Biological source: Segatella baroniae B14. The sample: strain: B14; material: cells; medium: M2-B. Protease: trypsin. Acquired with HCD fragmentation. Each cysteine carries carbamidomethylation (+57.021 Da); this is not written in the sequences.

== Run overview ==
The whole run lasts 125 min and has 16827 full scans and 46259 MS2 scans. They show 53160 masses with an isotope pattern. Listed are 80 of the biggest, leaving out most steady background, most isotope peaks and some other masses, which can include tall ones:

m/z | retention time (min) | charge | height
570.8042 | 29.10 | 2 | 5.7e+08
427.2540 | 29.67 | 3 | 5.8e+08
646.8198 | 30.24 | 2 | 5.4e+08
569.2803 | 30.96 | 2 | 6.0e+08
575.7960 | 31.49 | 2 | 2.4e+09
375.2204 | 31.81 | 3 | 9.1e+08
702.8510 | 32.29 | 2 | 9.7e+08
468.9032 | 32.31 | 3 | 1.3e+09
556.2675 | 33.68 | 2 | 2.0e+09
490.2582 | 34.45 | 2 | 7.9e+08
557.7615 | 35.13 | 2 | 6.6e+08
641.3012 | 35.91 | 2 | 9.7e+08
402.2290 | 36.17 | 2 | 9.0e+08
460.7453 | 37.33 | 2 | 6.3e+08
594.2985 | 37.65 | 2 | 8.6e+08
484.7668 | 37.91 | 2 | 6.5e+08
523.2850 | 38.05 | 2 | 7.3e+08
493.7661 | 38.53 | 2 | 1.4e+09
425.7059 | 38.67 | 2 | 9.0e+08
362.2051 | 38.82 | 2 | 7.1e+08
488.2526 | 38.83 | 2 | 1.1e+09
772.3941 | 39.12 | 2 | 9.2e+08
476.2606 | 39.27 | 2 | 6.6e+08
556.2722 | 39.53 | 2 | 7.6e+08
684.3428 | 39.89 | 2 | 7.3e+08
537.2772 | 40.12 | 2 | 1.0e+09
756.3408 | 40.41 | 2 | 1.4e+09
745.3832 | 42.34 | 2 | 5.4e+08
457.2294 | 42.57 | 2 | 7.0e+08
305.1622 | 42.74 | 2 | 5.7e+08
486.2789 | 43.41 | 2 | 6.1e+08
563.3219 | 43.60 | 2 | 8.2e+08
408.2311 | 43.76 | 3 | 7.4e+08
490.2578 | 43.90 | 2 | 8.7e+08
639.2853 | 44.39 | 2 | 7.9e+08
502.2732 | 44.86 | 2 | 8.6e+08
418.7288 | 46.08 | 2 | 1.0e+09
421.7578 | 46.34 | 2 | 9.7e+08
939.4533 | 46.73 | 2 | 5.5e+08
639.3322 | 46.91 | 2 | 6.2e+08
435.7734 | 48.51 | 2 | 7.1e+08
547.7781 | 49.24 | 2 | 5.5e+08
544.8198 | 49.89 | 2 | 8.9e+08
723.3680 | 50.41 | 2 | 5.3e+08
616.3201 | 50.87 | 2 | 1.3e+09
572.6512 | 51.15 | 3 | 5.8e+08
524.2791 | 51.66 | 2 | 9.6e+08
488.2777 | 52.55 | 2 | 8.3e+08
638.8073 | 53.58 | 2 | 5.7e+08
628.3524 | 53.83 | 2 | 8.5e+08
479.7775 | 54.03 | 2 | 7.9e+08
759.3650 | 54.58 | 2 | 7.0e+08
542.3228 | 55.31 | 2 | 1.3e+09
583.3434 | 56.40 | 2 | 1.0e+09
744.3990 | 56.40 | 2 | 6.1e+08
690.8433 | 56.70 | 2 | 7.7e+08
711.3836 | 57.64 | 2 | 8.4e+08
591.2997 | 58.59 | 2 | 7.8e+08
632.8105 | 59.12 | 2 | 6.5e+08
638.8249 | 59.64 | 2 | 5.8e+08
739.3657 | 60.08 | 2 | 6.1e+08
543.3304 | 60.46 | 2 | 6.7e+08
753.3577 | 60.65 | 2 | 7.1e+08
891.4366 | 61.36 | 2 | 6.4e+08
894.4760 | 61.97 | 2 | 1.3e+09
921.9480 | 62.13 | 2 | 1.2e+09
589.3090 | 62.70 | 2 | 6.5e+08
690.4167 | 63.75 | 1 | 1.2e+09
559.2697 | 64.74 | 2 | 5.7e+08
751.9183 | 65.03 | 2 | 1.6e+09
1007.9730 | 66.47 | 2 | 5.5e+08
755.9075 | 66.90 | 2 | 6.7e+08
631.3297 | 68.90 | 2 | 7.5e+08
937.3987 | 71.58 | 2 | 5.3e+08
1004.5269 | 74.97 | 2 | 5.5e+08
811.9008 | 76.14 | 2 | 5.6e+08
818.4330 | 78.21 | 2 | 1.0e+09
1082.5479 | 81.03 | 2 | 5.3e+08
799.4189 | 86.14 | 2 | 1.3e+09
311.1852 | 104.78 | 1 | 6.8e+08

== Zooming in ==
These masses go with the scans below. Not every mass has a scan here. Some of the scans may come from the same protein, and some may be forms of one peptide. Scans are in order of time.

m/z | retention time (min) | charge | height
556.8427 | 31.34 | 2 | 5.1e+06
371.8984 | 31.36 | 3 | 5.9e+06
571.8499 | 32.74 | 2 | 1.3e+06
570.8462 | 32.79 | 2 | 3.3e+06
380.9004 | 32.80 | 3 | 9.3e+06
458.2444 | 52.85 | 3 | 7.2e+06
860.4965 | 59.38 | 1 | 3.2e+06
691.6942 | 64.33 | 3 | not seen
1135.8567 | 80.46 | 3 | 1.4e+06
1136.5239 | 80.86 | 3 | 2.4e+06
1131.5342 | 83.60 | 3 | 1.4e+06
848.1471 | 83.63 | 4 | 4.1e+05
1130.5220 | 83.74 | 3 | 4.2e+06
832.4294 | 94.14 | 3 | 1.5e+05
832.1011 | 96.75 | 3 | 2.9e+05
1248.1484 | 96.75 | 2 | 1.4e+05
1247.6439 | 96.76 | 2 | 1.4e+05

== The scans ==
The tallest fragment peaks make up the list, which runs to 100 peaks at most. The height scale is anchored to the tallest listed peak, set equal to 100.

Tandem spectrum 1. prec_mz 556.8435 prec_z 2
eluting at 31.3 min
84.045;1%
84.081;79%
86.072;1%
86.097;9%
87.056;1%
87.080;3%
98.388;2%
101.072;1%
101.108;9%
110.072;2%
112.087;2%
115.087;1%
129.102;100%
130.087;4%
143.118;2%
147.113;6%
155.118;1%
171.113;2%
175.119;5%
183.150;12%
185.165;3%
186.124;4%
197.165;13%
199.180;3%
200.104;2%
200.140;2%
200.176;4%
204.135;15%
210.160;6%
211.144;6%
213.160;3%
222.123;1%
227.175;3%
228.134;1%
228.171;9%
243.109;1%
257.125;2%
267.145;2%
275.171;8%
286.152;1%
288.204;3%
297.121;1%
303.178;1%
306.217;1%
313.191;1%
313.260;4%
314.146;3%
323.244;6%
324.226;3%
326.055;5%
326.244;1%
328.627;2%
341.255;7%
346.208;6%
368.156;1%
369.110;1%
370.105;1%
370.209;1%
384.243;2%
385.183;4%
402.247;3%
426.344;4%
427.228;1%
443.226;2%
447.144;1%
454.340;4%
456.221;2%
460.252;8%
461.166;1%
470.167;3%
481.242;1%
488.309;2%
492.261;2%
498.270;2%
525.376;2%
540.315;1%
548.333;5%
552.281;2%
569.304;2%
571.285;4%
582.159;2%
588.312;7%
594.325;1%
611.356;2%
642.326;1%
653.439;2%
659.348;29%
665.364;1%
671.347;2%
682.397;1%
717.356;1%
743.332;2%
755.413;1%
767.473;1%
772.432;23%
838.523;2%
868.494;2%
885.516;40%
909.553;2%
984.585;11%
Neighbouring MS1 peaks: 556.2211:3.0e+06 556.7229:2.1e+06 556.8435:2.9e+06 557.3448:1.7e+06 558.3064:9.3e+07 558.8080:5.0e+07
First choice: KVLLAQNAAGK
Assignment confidence: almost certain
Source protein: ThiJ/PfpI family protein (thiJ, D8DTD7, Segatella baroniae)
Labelled peaks: y(1) +K 147.113; y(2) +G 204.135; y(3) +A 275.171; y(4) +A 346.208; y(5) +N 460.252; y(6) +Q 588.312; y(7) +A 659.348; y(8) +L 772.432; y(9) +L 885.516; y(10) +V 984.585; b(2) +KV 228.171; b(3) +L 341.255; b(4) +L 454.340; b(5) +A 525.376; b(6) +Q 653.439; b(7) +N 767.473; b(7)^2 384.243; b(8) +A 838.523; b(9) +A 909.553; y(1)-H2O 129.102; y(1)-NH3 130.087; y(2)-H2O 186.124; y(5)-NH3 443.226; y(6)-NH3 571.285; y(7)-NH3 642.326; y(8)-NH3 755.413; y(9)-NH3 868.494; b(2)-H2O 210.160; b(2)-NH3 211.144; b(3)-H2O 323.244; b(3)-NH3 324.226; a(1) 101.108; a(2) 200.176; a(3) 313.260; a(4) 426.344; precursor-NH3^2 548.333; internal-VL-CO 185.165; internal-LL-CO 199.180; internal-AQ 200.104; internal-VL 213.160; internal-LL 227.175; internal-QN 243.109; internal-NAA 257.125; internal-AQN 314.146; internal-VLL 326.244; internal-AQNA 385.183; internal-LAQN 427.228; Q-NH3 immonium 84.045; K-NH3 immonium 84.081; L/I immonium 86.097; N immonium 87.056; Q immonium 101.072

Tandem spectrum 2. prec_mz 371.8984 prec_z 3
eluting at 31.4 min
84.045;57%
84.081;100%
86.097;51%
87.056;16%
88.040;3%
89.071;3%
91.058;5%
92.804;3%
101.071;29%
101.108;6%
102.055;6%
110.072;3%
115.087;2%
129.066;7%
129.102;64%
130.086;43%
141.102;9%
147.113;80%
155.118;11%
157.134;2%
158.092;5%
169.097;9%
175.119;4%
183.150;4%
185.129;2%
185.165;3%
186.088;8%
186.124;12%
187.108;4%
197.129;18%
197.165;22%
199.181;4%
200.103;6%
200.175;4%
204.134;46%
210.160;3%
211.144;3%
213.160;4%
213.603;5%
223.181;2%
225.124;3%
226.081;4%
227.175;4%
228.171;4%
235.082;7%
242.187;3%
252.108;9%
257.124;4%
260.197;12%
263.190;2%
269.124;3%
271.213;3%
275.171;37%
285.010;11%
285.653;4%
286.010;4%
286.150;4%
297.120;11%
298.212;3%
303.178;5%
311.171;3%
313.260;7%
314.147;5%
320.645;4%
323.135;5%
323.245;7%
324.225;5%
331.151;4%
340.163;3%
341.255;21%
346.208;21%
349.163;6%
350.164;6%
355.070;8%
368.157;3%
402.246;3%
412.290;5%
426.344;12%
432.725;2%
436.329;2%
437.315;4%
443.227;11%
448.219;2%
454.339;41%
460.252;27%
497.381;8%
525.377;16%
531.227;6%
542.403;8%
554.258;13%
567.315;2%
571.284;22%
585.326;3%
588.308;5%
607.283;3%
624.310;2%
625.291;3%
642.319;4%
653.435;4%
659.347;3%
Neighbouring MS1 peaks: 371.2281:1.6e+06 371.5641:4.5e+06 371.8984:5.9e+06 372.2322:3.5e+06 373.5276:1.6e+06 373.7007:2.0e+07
First choice: KVLLAQNAAGK isolated at M+1
Assignment confidence: almost certain
Source protein: ThiJ/PfpI family protein (thiJ, D8DTD7, Segatella baroniae)
Labelled peaks: y(1) +K 147.113; y(2) +G 204.134; y(3) +A 275.171; y(4) +A 346.208; y(5) +N 460.252; y(6) +Q 588.308; y(7) +A 659.347; b(2) +KV 228.171; b(3) +L 341.255; b(4) +L 454.339; b(5) +A 525.377; b(5)^2 263.190; b(6) +Q 653.435; y(1)-H2O 129.102; y(1)-NH3 130.086; y(2)-H2O 186.124; y(2)-NH3 187.108; y(5)-NH3 443.227; y(6)-NH3 571.284; y(7)-NH3 642.319; b(2)-H2O 210.160; b(2)-NH3 211.144; b(3)-H2O 323.245; b(3)-NH3 324.225; b(4)-H2O 436.329; b(4)-NH3 437.315; a(1) 101.108; a(2) 200.175; a(3) 313.260; a(4) 426.344; a(5) 497.381; internal-AG 129.066; internal-LA-CO 157.134; internal-NA-CO 158.092; internal-LA 185.129; internal-VL-CO 185.165; internal-NA 186.088; internal-LL-CO 199.181; internal-AQ 200.103; internal-VL 213.160; internal-LL 227.175; internal-NAA 257.124; internal-LLA 298.212; internal-AQN 314.147; Q-NH3 immonium 84.045; K-NH3 immonium 84.081; L/I immonium 86.097; N immonium 87.056; Q immonium 101.071

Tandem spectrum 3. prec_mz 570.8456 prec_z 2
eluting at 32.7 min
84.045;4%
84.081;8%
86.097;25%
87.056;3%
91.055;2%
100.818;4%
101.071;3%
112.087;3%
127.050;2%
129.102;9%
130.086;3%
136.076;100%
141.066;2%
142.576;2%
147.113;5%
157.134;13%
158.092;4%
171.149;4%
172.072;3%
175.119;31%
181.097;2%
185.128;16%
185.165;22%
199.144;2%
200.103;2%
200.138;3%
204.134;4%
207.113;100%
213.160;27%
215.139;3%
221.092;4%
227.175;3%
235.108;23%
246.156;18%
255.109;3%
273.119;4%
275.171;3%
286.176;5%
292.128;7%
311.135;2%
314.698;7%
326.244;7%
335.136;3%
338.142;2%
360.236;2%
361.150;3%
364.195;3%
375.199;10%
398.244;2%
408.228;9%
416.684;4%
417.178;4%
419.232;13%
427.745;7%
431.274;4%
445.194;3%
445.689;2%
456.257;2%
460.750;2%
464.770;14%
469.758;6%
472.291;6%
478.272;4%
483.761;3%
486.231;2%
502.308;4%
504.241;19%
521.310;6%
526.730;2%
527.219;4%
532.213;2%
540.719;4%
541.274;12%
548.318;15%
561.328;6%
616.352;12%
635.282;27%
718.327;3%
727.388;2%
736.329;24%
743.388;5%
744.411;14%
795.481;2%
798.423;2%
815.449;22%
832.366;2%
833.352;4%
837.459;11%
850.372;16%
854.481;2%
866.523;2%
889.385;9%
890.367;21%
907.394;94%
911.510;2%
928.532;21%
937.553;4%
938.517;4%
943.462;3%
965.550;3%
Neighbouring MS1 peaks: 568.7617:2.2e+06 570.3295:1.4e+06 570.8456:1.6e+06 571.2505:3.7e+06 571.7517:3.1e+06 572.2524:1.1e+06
First choice: VLLAQNAAGKR
Assignment confidence: almost certain
Source protein: ThiJ/PfpI family protein (thiJ, D8DTD7, Segatella baroniae)
Labelled peaks: y(1) +R 175.119; y(3) +GK 360.236; y(4) +A 431.274; y(5) +A 502.308; y(6) +N 616.352; y(7) +Q 744.411; y(8) +A 815.449; y(8)^2 408.228; y(9) +L 928.532; y(9)^2 464.770; y(10)^2 +L 521.310; b(2) +VL 213.160; b(3) +L 326.244; y(1)-NH3 158.092; y(7)-NH3 727.388; y(7)-NH3^2 364.195; y(8)-NH3 798.423; y(9)-NH3 911.510; y(9)-NH3^2 456.257; a(2) 185.165; internal-AAG 200.103; Q-NH3 immonium 84.045; K-NH3 immonium 84.081; L/I immonium 86.097; N immonium 87.056; Q immonium 101.071; R-NH3 immonium 112.087
Likely co-fragmented peptide: AYGNTMEEAR (2+), giving b(2) 235.108; y(2) 246.156; b(3) 292.128; y(3) 375.199; y(4) 504.241; y(5) 635.282; y(6) 736.329; y(7) 850.372; y(8) 907.394

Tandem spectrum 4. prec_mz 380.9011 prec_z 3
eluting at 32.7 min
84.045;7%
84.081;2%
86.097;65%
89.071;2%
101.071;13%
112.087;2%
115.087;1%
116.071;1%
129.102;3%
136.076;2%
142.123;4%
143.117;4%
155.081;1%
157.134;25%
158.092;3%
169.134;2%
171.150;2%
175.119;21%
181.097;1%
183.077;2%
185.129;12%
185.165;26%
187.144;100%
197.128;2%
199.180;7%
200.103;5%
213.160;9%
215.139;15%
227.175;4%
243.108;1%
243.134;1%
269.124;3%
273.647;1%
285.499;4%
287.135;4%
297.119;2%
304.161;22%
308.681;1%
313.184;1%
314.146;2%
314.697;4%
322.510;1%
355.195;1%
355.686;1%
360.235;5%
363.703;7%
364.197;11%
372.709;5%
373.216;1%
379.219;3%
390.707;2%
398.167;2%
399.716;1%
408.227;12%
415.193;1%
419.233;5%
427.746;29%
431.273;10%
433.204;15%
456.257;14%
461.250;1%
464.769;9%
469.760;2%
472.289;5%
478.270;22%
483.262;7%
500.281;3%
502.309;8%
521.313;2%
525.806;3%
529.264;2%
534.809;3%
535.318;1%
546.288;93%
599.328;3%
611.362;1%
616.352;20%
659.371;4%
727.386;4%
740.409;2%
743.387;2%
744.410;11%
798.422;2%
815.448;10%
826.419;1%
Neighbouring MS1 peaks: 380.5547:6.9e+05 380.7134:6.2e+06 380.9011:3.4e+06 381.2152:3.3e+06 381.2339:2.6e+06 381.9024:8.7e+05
The same neutral mass as scan 3, in a different charge state and at about the same time. Shared peaks include that scan's y(4), y(5), y(6), y(7), y(8), y(8)^2, y(9)^2 and y(10)^2.
First choice: VLLAQNAAGKR
Assignment confidence: almost certain
Source protein: ThiJ/PfpI family protein (thiJ, D8DTD7, Segatella baroniae)
Labelled peaks: y(1) +R 175.119; y(3) +GK 360.235; y(4) +A 431.273; y(5) +A 502.309; y(6) +N 616.352; y(6)^2 308.681; y(7) +Q 744.410; y(7)^2 372.709; y(8) +A 815.448; y(8)^2 408.227; y(9)^2 +L 464.769; y(10)^2 +L 521.313; b(2) +VL 213.160; y(1)-NH3 158.092; y(6)-NH3 599.328; y(7)-NH3 727.386; y(7)-NH3^2 364.197; y(8)-NH3 798.422; y(8)-NH3^2 399.716; y(9)-NH3^2 456.257; a(2) 185.165; internal-AAG 200.103; internal-AQN 314.146; Q-NH3 immonium 84.045; K-NH3 immonium 84.081; L/I immonium 86.097; Q immonium 101.071; R-NH3 immonium 112.087

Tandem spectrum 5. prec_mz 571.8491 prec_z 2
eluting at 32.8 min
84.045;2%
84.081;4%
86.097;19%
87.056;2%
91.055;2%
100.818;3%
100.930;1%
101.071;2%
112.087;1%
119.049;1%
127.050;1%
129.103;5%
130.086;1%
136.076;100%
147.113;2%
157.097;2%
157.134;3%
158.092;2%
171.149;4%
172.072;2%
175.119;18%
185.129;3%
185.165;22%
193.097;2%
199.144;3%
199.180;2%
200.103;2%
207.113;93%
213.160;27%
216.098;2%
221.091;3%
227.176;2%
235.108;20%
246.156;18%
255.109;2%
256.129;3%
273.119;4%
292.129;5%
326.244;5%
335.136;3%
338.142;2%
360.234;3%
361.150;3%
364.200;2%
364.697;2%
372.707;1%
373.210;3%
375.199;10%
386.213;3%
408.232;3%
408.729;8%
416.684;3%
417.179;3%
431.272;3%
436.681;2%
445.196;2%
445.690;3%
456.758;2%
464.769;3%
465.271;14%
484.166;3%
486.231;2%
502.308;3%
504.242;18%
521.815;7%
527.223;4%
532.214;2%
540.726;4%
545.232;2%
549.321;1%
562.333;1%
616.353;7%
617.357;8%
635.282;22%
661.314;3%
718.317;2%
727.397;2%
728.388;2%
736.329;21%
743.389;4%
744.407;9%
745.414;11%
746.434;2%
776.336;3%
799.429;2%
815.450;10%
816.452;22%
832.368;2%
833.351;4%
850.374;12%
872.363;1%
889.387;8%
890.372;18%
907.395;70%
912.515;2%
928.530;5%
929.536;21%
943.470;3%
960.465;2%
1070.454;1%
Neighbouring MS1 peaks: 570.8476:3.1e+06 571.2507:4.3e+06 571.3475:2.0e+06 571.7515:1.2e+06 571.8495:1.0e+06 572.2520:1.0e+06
First choice: VLLAQNAAGKR isolated at M+2
Assignment confidence: almost certain
Source protein: ThiJ/PfpI family protein (thiJ, D8DTD7, Segatella baroniae)
Labelled peaks: y(1) +R 175.119; y(3) +GK 360.234; y(4) +A 431.272; y(5) +A 502.308; y(6) +N 616.353; y(7) +Q 744.407; y(7)^2 372.707; y(8) +A 815.450; y(8)^2 408.232; y(9) +L 928.530; y(9)^2 464.769; b(2) +VL 213.160; b(3) +L 326.244; y(1)-NH3 158.092; y(7)-NH3^2 364.200; a(2) 185.165; precursor-NH3^2 562.333; Q-NH3 immonium 84.045; K-NH3 immonium 84.081; L/I immonium 86.097; N immonium 87.056; Q immonium 101.071; R-NH3 immonium 112.087; y(7)^2 isotope 373.210; y(9)^2 isotope 465.271; y(6) isotope 617.357; y(7) isotope 745.414; y(8) isotope 816.452; y(9) isotope 929.536

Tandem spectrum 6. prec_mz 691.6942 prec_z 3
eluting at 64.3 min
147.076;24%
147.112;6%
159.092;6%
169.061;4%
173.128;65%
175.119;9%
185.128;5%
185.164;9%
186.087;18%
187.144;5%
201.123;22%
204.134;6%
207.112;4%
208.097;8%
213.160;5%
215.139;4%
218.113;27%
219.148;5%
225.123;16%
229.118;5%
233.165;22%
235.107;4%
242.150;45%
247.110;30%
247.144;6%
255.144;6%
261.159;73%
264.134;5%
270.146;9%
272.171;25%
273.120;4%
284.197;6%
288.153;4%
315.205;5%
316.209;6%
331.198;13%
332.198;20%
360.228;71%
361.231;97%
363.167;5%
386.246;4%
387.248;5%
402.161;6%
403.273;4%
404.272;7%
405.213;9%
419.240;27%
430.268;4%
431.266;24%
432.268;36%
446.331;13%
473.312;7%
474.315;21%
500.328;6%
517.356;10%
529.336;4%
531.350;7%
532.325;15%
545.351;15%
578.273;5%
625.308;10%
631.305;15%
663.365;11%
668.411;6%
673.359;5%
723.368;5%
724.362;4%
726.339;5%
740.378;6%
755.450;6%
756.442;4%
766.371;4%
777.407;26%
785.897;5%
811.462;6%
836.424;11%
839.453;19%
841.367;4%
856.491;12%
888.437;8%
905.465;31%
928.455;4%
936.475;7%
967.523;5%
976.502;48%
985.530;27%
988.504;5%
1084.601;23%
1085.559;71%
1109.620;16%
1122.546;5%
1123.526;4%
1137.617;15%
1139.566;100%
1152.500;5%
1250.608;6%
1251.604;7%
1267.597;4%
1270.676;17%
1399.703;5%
First choice: TVSITGNEWVETSHGITLK isolated at M+1
Assignment confidence: almost certain
Source protein: ThiJ/PfpI family protein (thiJ, D8DTD7, Segatella baroniae)
Labelled peaks: y(1) +K 147.112; y(5) 531.350; y(6) +H 668.411; y(7) +S 755.450; y(8) +T 856.491; y(9) +E 985.530; y(10) +V 1084.601; y(11) +W 1270.676; y(12) +E 1399.703; y(14)^2 +GN 785.897; y(15)^2 +T 836.424; y(17)^2 +SI 936.475; b(2) +TV 201.123; b(3) +S 288.153; b(7) 673.359; y(8)-NH3 839.453; y(9)-H2O 967.523; b(3)-H2O 270.146; a(2) 173.128; W immonium 159.092

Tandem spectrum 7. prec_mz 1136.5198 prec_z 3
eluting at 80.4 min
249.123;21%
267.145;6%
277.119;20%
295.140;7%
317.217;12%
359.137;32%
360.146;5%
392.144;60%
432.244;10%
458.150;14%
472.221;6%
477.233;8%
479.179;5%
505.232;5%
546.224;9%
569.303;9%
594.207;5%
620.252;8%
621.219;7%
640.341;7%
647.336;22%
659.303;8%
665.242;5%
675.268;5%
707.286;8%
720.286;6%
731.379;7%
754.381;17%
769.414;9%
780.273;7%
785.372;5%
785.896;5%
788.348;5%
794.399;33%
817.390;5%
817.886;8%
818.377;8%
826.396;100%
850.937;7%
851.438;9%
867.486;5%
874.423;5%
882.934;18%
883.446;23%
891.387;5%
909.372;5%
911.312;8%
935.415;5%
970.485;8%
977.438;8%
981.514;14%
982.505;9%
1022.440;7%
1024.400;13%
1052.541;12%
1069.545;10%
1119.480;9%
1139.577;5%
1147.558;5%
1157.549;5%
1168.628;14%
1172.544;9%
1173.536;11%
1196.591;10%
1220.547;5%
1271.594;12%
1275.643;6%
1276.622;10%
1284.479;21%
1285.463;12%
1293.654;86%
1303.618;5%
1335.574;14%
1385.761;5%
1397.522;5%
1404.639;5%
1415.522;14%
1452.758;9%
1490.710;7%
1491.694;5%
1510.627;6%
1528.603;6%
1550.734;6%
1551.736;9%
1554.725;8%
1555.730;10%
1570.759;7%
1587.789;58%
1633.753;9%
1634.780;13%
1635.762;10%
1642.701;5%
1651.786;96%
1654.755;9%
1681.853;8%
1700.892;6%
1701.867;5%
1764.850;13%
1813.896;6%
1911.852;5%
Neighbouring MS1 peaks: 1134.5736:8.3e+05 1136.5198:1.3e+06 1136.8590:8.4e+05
First choice: FEDIDSFEDADMLLLPGGM[+15.9949]PGSANLNAHDGLK isolated at M+2
Assignment confidence: highly likely
Not ruled out: FEDIDSFEDADMLLLP[+15.9949]GGMPGSANLNAHDGLK isolated at M+2, less likely
Source protein: ThiJ/PfpI family protein (thiJ, D8DTD7, Segatella baroniae)
Labelled peaks, assuming the first: y(3) +GLK 317.217; y(4) +D 432.244; y(5) +H 569.303; y(6) +A 640.341; y(7) +N 754.381; y(9) +NL 981.514; y(10) +A 1052.541; y(11) +S 1139.577; y(12) +G 1196.591; y(13) +P 1293.654; y(13)^2 647.336; y(16) +GGM[+15.9949] 1554.725; y(17) +P 1651.786; y(17)^2 826.396; y(18) +L 1764.850; y(18)^2 882.934; y(25)^2 1276.622; b(2) +FE 277.119; b(3) +D 392.144; b(4) +I 505.232; b(5) +D 620.252; b(6) +S 707.286; b(11) 1284.479; b(12) +M 1415.522; b(13) +L 1528.603; y(13)-H2O 1275.643; y(17)-CH4SO 1587.789; y(17)-H2O 1633.753; y(17)-NH3 1634.780; y(17)-CH4SO^2 794.399; y(17)-H2O^2 817.390; y(17)-NH3^2 817.886; y(18)-CH4SO^2 850.937; y(18)-NH3^2 874.423; b(12)-H2O 1397.522; b(13)-H2O 1510.627; a(2) 249.123; a(4) 477.233; internal-PGGM[+15.9949] 359.137; internal-DSFE 479.179; y(18)-CH4SO^2 isotope 851.438; y(16) isotope 1555.730

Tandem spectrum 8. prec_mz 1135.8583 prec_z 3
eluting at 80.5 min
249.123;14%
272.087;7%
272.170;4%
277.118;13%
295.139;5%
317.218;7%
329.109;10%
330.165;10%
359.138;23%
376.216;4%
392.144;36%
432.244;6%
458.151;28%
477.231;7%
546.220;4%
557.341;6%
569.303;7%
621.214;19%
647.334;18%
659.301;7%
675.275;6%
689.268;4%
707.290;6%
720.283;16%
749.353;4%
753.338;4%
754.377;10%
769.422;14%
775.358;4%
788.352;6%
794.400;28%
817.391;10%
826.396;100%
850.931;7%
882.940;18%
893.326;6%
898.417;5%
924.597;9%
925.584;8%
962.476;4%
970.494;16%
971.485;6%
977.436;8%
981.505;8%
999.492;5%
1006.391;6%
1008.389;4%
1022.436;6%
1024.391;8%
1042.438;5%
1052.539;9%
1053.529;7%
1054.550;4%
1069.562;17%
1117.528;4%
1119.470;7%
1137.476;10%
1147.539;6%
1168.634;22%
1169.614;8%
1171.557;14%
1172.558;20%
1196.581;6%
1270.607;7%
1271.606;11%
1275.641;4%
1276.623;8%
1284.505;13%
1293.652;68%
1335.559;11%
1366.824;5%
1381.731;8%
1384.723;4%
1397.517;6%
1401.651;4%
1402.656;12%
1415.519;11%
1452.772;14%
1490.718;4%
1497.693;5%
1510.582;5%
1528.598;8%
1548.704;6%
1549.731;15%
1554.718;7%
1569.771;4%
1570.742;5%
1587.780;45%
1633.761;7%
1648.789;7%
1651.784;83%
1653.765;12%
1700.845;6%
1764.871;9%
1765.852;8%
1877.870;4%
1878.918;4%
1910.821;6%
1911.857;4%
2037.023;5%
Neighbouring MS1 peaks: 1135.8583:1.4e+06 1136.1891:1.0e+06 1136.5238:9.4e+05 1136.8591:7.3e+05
First choice: FEDIDSFEDADMLLLPGGM[+15.9949]PGSANLNAHDGLK
Assignment confidence: almost certain
Source protein: ThiJ/PfpI family protein (thiJ, D8DTD7, Segatella baroniae)
Labelled peaks: y(3) +GLK 317.218; y(4) +D 432.244; y(5) +H 569.303; y(7) +NA 754.377; y(9) +NL 981.505; y(10) +A 1052.539; y(12) +GS 1196.581; y(13) +P 1293.652; y(13)^2 647.334; y(15) +GM[+15.9949] 1497.693; y(15)^2 749.353; y(16) +G 1554.718; y(17) +P 1651.784; y(17)^2 826.396; y(18) +L 1764.871; y(18)^2 882.940; y(25)^2 1276.623; b(2) +FE 277.118; b(3) +D 392.144; b(6) +IDS 707.290; b(11) 1284.505; b(12) +M 1415.519; b(13) +L 1528.598; y(13)-H2O 1275.641; y(17)-CH4SO 1587.780; y(17)-H2O 1633.761; y(17)-CH4SO^2 794.400; y(17)-H2O^2 817.391; b(6)-H2O 689.268; b(12)-H2O 1397.517; b(13)-H2O 1510.582; a(2) 249.123; internal-PGGM[+15.9949] 359.138

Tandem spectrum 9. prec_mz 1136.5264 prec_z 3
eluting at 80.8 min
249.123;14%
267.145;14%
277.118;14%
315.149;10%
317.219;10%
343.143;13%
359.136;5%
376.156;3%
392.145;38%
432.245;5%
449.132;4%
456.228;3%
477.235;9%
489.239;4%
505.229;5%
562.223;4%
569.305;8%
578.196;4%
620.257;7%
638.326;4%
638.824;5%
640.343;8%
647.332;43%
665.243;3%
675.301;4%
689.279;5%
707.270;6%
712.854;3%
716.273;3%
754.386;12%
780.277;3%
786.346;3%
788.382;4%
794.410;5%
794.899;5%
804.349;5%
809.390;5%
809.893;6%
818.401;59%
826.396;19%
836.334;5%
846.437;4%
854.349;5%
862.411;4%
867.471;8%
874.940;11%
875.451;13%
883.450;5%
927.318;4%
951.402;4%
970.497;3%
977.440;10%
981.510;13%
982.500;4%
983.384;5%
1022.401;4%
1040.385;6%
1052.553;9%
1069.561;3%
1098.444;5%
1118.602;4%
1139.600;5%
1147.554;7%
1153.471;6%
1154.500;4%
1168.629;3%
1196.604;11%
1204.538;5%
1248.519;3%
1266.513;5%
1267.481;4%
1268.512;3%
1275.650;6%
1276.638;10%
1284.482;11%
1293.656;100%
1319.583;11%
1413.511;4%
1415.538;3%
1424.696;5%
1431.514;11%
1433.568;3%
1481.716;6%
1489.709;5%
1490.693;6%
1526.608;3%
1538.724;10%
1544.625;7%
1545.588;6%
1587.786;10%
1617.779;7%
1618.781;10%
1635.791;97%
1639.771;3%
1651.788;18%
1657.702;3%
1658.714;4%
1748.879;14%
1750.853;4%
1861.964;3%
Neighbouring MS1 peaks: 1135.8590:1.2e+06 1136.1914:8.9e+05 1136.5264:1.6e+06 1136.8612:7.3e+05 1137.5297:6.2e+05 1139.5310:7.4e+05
First choice: FEDIDSFEDADM[+15.9949]LLLPGGMPGSANLNAHDGLK isolated at M+2
Assignment confidence: almost certain
Source protein: ThiJ/PfpI family protein (thiJ, D8DTD7, Segatella baroniae)
Labelled peaks: y(3) +GLK 317.219; y(4) +D 432.245; y(5) +H 569.305; y(6) +A 640.343; y(7) +N 754.386; y(8) +L 867.471; y(9) +N 981.510; y(10) +A 1052.553; y(12) +GS 1196.604; y(13) +P 1293.656; y(13)^2 647.332; y(14) +M 1424.696; y(14)^2 712.854; y(15) +G 1481.716; y(16) +G 1538.724; y(17) +P 1635.791; y(17)^2 818.401; y(18) +L 1748.879; y(18)^2 874.940; y(19) +L 1861.964; b(2) +FE 277.118; b(3) +D 392.145; b(4) +I 505.229; b(5) +D 620.257; b(7) +SF 854.349; b(11) 1284.482; b(12) +M[+15.9949] 1431.514; b(13) +L 1544.625; b(14) +L 1657.702; y(13)-H2O 1275.650; y(13)-NH3 1276.638; y(13)-H2O^2 638.326; y(13)-NH3^2 638.824; y(17)-H2O 1617.779; y(17)-NH3 1618.781; y(17)-H2O^2 809.390; y(17)-NH3^2 809.893; b(6)-H2O 689.279; b(12)-H2O 1413.511; b(13)-H2O 1526.608; a(2) 249.123; a(4) 477.235; internal-PGGM 343.143; internal-DM[+15.9949]L 376.156; internal-DADM[+15.9949] 449.132; internal-DM[+15.9949]LL 489.239; b(14) isotope 1658.714

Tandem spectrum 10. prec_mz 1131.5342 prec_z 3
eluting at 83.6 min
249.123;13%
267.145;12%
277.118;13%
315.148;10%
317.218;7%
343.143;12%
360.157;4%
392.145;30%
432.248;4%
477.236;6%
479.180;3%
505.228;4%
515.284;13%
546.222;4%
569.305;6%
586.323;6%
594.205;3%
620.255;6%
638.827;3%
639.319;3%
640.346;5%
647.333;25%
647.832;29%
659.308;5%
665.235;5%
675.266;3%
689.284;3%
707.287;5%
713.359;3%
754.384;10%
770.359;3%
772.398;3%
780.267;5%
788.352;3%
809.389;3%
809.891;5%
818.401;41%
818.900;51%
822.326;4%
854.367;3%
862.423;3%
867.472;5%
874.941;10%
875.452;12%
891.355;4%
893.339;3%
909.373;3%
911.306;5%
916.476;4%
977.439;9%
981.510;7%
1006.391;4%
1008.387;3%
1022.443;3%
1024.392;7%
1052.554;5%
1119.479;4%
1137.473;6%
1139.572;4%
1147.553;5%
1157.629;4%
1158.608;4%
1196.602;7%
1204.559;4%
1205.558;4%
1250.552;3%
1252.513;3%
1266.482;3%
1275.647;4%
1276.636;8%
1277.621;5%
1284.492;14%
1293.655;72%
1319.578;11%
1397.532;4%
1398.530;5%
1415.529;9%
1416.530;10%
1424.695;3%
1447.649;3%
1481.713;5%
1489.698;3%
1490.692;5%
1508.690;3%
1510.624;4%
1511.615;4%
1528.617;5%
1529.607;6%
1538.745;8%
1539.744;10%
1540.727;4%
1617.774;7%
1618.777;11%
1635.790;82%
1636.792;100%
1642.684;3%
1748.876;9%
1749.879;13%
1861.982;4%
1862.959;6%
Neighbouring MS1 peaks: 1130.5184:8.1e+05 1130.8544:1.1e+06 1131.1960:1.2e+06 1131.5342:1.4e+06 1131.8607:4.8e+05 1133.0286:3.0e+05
First choice: FEDIDSFEDADMLLLPGGMPGSANLNAHDGLK isolated at M+3
Assignment confidence: almost certain
Source protein: ThiJ/PfpI family protein (thiJ, D8DTD7, Segatella baroniae)
Labelled peaks: y(3) +GLK 317.218; y(4) +D 432.248; y(5) +H 569.305; y(6) +A 640.346; y(7) +N 754.384; y(8) +L 867.472; y(9) +N 981.510; y(10) +A 1052.554; y(11) +S 1139.572; y(12) +G 1196.602; y(13) +P 1293.655; y(13)^2 647.333; y(14) +M 1424.695; y(15) +G 1481.713; y(16) +G 1538.745; y(17) +P 1635.790; y(17)^2 818.401; y(18) +L 1748.876; y(18)^2 874.941; y(19) +L 1861.982; b(2) +FE 277.118; b(3) +D 392.145; b(4) +I 505.228; b(5) +D 620.255; b(6) +S 707.287; b(7) +F 854.367; b(11) 1284.492; b(12) +M 1415.529; b(13) +L 1528.617; y(13)-H2O 1275.647; y(13)-NH3 1276.636; y(13)-NH3^2 638.827; y(17)-H2O 1617.774; y(17)-NH3 1618.777; y(17)-H2O^2 809.389; y(17)-NH3^2 809.891; b(6)-H2O 689.284; b(11)-H2O 1266.482; b(12)-H2O 1397.532; b(13)-H2O 1510.624; a(2) 249.123; a(4) 477.236; internal-PGGM 343.143; internal-DML 360.157; internal-DSFE 479.180; y(13)^2 isotope 647.832; y(17)^2 isotope 818.900; b(12)-H2O isotope 1398.530; b(12) isotope 1416.530; b(13)-H2O isotope 1511.615; b(13) isotope 1529.607; y(16) isotope 1539.744; y(17) isotope 1636.792; y(18) isotope 1749.879

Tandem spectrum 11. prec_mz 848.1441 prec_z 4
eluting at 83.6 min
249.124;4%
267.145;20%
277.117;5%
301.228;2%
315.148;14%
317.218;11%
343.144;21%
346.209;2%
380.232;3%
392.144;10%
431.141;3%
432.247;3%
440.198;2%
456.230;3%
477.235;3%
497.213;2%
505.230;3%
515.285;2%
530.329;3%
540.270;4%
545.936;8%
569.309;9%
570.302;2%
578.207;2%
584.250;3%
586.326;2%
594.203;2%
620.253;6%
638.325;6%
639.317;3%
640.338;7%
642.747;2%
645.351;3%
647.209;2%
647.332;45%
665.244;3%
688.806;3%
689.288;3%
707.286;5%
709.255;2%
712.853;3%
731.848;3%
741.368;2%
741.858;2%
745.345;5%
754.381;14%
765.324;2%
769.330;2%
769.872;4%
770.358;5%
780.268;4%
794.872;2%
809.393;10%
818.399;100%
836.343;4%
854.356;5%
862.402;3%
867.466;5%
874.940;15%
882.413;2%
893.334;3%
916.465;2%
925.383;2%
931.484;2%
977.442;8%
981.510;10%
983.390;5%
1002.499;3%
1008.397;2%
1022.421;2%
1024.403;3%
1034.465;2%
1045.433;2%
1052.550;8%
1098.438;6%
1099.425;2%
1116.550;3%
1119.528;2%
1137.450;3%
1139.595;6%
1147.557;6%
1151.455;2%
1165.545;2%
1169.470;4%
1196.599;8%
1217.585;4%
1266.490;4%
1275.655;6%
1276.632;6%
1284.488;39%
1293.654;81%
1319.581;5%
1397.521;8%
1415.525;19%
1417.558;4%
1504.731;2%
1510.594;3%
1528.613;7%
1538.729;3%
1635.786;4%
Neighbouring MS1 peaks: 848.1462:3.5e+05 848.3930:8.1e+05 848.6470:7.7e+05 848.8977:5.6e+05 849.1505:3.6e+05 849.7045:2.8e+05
Compared with scan 8, this peptide measures about 16.01 Da lighter. Recurring here: that scan's y(4), y(5), y(7), y(9), y(10), y(12), y(13) and y(13)^2. Shifted by that mass, divided by the ion's charge: that scan's y(16) to 1538.729, y(17) to 1635.786, y(17)^2 to 818.399, y(18)^2 to 874.940.
First choice: FEDIDSFEDADMLLLPGGMPGSANLNAHDGLK
Assignment confidence: almost certain
Source protein: ThiJ/PfpI family protein (thiJ, D8DTD7, Segatella baroniae)
Labelled peaks: y(3) +GLK 317.218; y(4) +D 432.247; y(5) +H 569.309; y(6) +A 640.338; y(7) +N 754.381; y(8) +L 867.466; y(9) +N 981.510; y(10) +A 1052.550; y(11) +S 1139.595; y(11)^2 570.302; y(12) +G 1196.599; y(13) +P 1293.654; y(13)^2 647.332; y(14)^2 +M 712.853; y(15)^2 +G 741.368; y(16) +G 1538.729; y(16)^2 769.872; y(17) +P 1635.786; y(17)^2 818.399; y(17)^3 545.936; y(18)^2 +L 874.940; y(19)^2 +L 931.484; b(2) +FE 277.117; b(3) +D 392.144; b(4) +I 505.230; b(5) +D 620.253; b(6) +S 707.286; b(7) +F 854.356; b(8) +E 983.390; b(9) +D 1098.438; b(10) +A 1169.470; b(11) +D 1284.488; b(12) +M 1415.525; b(13) +L 1528.613; y(13)-H2O 1275.655; y(13)-NH3 1276.632; y(13)-H2O^2 638.325; y(17)-H2O^2 809.393; b(6)-H2O 689.288; b(7)-H2O 836.343; b(10)-H2O 1151.455; b(11)-H2O 1266.490; b(12)-H2O 1397.521; b(13)-H2O 1510.594; a(2) 249.124; a(4) 477.235; internal-PGGM 343.144; internal-EDAD 431.141; internal-PGGMP 440.198; internal-PGGMPG 497.213

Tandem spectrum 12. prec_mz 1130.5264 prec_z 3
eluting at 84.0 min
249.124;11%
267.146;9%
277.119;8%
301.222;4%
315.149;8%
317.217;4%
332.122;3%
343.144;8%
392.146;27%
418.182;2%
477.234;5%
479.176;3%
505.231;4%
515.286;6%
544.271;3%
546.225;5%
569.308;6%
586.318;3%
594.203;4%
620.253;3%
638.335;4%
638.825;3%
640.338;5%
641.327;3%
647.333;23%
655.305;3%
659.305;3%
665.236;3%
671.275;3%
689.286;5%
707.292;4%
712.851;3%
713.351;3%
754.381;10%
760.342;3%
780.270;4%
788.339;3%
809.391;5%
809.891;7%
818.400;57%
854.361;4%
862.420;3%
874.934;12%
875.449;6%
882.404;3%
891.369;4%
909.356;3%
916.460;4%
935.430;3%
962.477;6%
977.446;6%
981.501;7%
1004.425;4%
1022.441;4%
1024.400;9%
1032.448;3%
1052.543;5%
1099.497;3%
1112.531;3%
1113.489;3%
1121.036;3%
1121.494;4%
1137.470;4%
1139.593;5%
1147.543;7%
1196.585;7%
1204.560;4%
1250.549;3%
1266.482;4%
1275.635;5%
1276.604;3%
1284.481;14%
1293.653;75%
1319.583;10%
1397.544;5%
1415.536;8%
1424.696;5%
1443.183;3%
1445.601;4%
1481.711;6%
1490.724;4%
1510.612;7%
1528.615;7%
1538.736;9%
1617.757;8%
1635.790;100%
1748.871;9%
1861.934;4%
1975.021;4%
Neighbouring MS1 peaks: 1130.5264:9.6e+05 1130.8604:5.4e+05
The same neutral mass as scan 11, at another charge and at about the same time. The peaks in common include that scan's y(12), y(13), y(13)^2, y(14)^2, y(16), y(17), y(17)^2 and y(18)^2.
First choice: FEDIDSFEDADMLLLPGGMPGSANLNAHDGLK
Assignment confidence: almost certain
Source protein: ThiJ/PfpI family protein (thiJ, D8DTD7, Segatella baroniae)
Labelled peaks: y(3) +GLK 317.217; y(5) +HD 569.308; y(6) +A 640.338; y(7) +N 754.381; y(9) +NL 981.501; y(10) +A 1052.543; y(11) +S 1139.593; y(12) +G 1196.585; y(13) +P 1293.653; y(13)^2 647.333; y(14) +M 1424.696; y(14)^2 712.851; y(15) +G 1481.711; y(16) +G 1538.736; y(17) +P 1635.790; y(17)^2 818.400; y(18) +L 1748.871; y(18)^2 874.934; y(19) +L 1861.934; y(20) +L 1975.021; y(28)^2 1443.183; b(2) +FE 277.119; b(3) +D 392.146; b(4) +I 505.231; b(5) +D 620.253; b(6) +S 707.292; b(7) +F 854.361; b(11) 1284.481; b(12) +M 1415.536; b(13) +L 1528.615; y(13)-H2O 1275.635; y(13)-NH3 1276.604; y(13)-H2O^2 638.335; y(13)-NH3^2 638.825; y(17)-H2O 1617.757; y(17)-H2O^2 809.391; y(17)-NH3^2 809.891; y(29)-H2O^2 1490.724; b(6)-H2O 689.286; b(11)-H2O 1266.482; b(12)-H2O 1397.544; b(13)-H2O 1510.612; a(2) 249.124; a(4) 477.234; internal-PGGM 343.144; internal-DSFE 479.176; y(14)^2 isotope 713.351

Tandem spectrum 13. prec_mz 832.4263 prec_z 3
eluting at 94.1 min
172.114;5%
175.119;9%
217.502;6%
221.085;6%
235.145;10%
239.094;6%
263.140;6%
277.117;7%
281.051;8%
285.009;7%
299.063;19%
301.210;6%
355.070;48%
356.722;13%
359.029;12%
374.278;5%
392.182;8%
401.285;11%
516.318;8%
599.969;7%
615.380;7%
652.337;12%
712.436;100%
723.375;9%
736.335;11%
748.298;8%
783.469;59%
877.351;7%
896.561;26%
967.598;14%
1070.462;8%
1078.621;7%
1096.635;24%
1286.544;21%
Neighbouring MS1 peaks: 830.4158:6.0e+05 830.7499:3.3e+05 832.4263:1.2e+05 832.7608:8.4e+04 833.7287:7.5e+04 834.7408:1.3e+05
First choice: VYEFLAN[+0.9840]GFEDIEALAPVDILR
Assignment confidence: highly likely
Source protein: ThiJ/PfpI family protein (thiJ, D8DTD7, Segatella baroniae)
Labelled peaks: y(1) +R 175.119; y(3) +IL 401.285; y(4) +D 516.318; y(5) +V 615.380; y(6) +P 712.436; y(6)^2 356.722; y(7) +A 783.469; y(8) +L 896.561; y(9) +A 967.598; y(10) +E 1096.635; b(2) +VY 263.140; b(3) +E 392.182; b(5) +FL 652.337; b(6) +A 723.375; b(11) 1286.544; y(10)-H2O 1078.621; a(2) 235.145; internal-EF 277.117

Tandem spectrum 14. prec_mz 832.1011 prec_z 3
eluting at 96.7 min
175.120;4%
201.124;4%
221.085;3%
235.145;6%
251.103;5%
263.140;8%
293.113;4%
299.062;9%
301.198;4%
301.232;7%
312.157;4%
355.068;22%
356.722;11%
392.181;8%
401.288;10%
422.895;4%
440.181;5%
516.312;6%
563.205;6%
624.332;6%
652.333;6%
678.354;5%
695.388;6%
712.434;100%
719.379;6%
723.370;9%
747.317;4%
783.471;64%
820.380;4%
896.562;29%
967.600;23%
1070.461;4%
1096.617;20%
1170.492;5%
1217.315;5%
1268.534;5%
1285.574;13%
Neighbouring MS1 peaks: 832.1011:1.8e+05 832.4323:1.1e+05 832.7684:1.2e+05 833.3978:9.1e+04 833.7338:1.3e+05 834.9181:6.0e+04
Against scan 13, this peptide measures about 0.98 Da lighter. Recurring here: that scan's y(3), y(4), y(6), y(6)^2, y(7), y(8), y(9) and y(10). Shifted by that mass: scan 13's b(11) to 1285.574.
First choice: VYEFLANGFEDIEALAPVDILR
Assignment confidence: almost certain
Source protein: ThiJ/PfpI family protein (thiJ, D8DTD7, Segatella baroniae)
Labelled peaks: y(1) +R 175.120; y(3) +IL 401.288; y(4) +D 516.312; y(6) +PV 712.434; y(6)^2 356.722; y(7) +A 783.471; y(8) +L 896.562; y(9) +A 967.600; y(10) +E 1096.617; b(2) +VY 263.140; b(3) +E 392.181; b(5) +FL 652.333; b(6) +A 723.370; b(11) 1285.574; b(7)-NH3 820.380; b(11)-NH3 1268.534; a(2) 235.145; internal-YE 293.113; internal-PVD 312.157; internal-YEF 440.181

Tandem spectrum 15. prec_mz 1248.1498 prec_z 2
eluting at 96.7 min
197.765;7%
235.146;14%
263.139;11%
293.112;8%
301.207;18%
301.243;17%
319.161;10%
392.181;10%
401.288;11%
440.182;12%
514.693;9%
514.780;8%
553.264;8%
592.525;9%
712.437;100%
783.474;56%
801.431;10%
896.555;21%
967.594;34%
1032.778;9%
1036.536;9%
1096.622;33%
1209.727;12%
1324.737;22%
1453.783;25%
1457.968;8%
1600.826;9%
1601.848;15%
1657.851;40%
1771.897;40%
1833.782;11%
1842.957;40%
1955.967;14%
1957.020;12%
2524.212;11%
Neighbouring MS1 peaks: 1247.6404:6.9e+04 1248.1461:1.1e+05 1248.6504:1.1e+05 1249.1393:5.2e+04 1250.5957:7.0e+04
First choice: VYEFLANGFEDIEALAPVDILR isolated at M+1
Assignment confidence: almost certain
Source protein: ThiJ/PfpI family protein (thiJ, D8DTD7, Segatella baroniae)
Labelled peaks: y(3) +ILR 401.288; y(6) +PVD 712.437; y(7) +A 783.474; y(8) +L 896.555; y(9) +A 967.594; y(10) +E 1096.622; y(11) +I 1209.727; y(12) +D 1324.737; y(13) +E 1453.783; y(14) +F 1600.826; y(15) +G 1657.851; y(16) +N 1771.897; y(17) +A 1842.957; b(2) +VY 263.139; b(3) +E 392.181; a(2) 235.146; internal-YE 293.112; internal-YEF 440.182; internal-YEFL 553.264

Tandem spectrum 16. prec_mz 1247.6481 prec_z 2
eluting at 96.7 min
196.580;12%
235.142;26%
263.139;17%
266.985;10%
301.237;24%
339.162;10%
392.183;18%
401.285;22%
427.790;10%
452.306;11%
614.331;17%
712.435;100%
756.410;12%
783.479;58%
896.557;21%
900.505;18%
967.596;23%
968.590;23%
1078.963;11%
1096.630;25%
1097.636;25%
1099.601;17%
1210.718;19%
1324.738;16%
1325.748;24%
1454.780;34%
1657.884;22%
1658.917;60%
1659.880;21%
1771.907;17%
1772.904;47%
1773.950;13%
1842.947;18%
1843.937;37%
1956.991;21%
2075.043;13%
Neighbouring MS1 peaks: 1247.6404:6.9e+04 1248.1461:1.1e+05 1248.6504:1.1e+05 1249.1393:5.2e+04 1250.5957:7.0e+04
Same neutral mass as scan 14, in a different charge state and at about the same time. The peaks in common include that scan's b(2), b(3), y(3), y(6), y(7), y(8), y(9) and y(10).
First choice: VYEFLANGFEDIEALAPVDILR
Assignment confidence: almost certain
Source protein: ThiJ/PfpI family protein (thiJ, D8DTD7, Segatella baroniae)
Labelled peaks: y(3) +ILR 401.285; y(6) +PVD 712.435; y(7) +A 783.479; y(8) +L 896.557; y(9) +A 967.596; y(10) +E 1096.630; y(12) +DI 1324.738; y(15) +GFE 1657.884; y(16) +N 1771.907; y(17) +A 1842.947; b(2) +VY 263.139; b(3) +E 392.183; a(2) 235.142; y(10) isotope 1097.636; y(12) isotope 1325.748; y(17) isotope 1843.937

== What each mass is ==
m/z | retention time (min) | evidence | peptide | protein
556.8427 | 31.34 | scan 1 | KVLLAQNAAGK | thiJ
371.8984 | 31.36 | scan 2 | KVLLAQNAAGK isolated at M+1 | thiJ
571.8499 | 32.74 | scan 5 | VLLAQNAAGKR isolated at M+2 | thiJ
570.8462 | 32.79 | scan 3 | VLLAQNAAGKR | thiJ
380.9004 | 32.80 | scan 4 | VLLAQNAAGKR | thiJ
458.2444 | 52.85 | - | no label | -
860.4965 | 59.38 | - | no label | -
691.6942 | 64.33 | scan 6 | TVSITGNEWVETSHGITLK isolated at M+1 | thiJ
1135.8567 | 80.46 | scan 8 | FEDIDSFEDADMLLLPGGM[+15.9949]PGSANLNAHDGLK | thiJ
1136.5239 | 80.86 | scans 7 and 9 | FEDIDSFEDADM[+15.9949]LLLPGGMPGSANLNAHDGLK isolated at M+2 | thiJ
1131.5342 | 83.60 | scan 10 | FEDIDSFEDADMLLLPGGMPGSANLNAHDGLK isolated at M+3 | thiJ
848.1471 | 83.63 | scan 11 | FEDIDSFEDADMLLLPGGMPGSANLNAHDGLK | thiJ
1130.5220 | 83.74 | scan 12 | FEDIDSFEDADMLLLPGGMPGSANLNAHDGLK | thiJ
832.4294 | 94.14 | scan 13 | VYEFLAN[+0.9840]GFEDIEALAPVDILR | thiJ
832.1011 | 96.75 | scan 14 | VYEFLANGFEDIEALAPVDILR | thiJ
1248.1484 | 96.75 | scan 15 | VYEFLANGFEDIEALAPVDILR isolated at M+1 | thiJ
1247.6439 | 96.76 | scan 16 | VYEFLANGFEDIEALAPVDILR | thiJ

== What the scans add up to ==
- Scans 1, 2, 3, 4, 5, 6, 7, 8, 9, 10, 11, 12, 13, 14, 15 and 16: 5 peptides of ThiJ/PfpI family protein (thiJ, D8DTD7, Segatella baroniae). These scans cover residues 4-25, 33-51 and 56-99 of its 122 residues.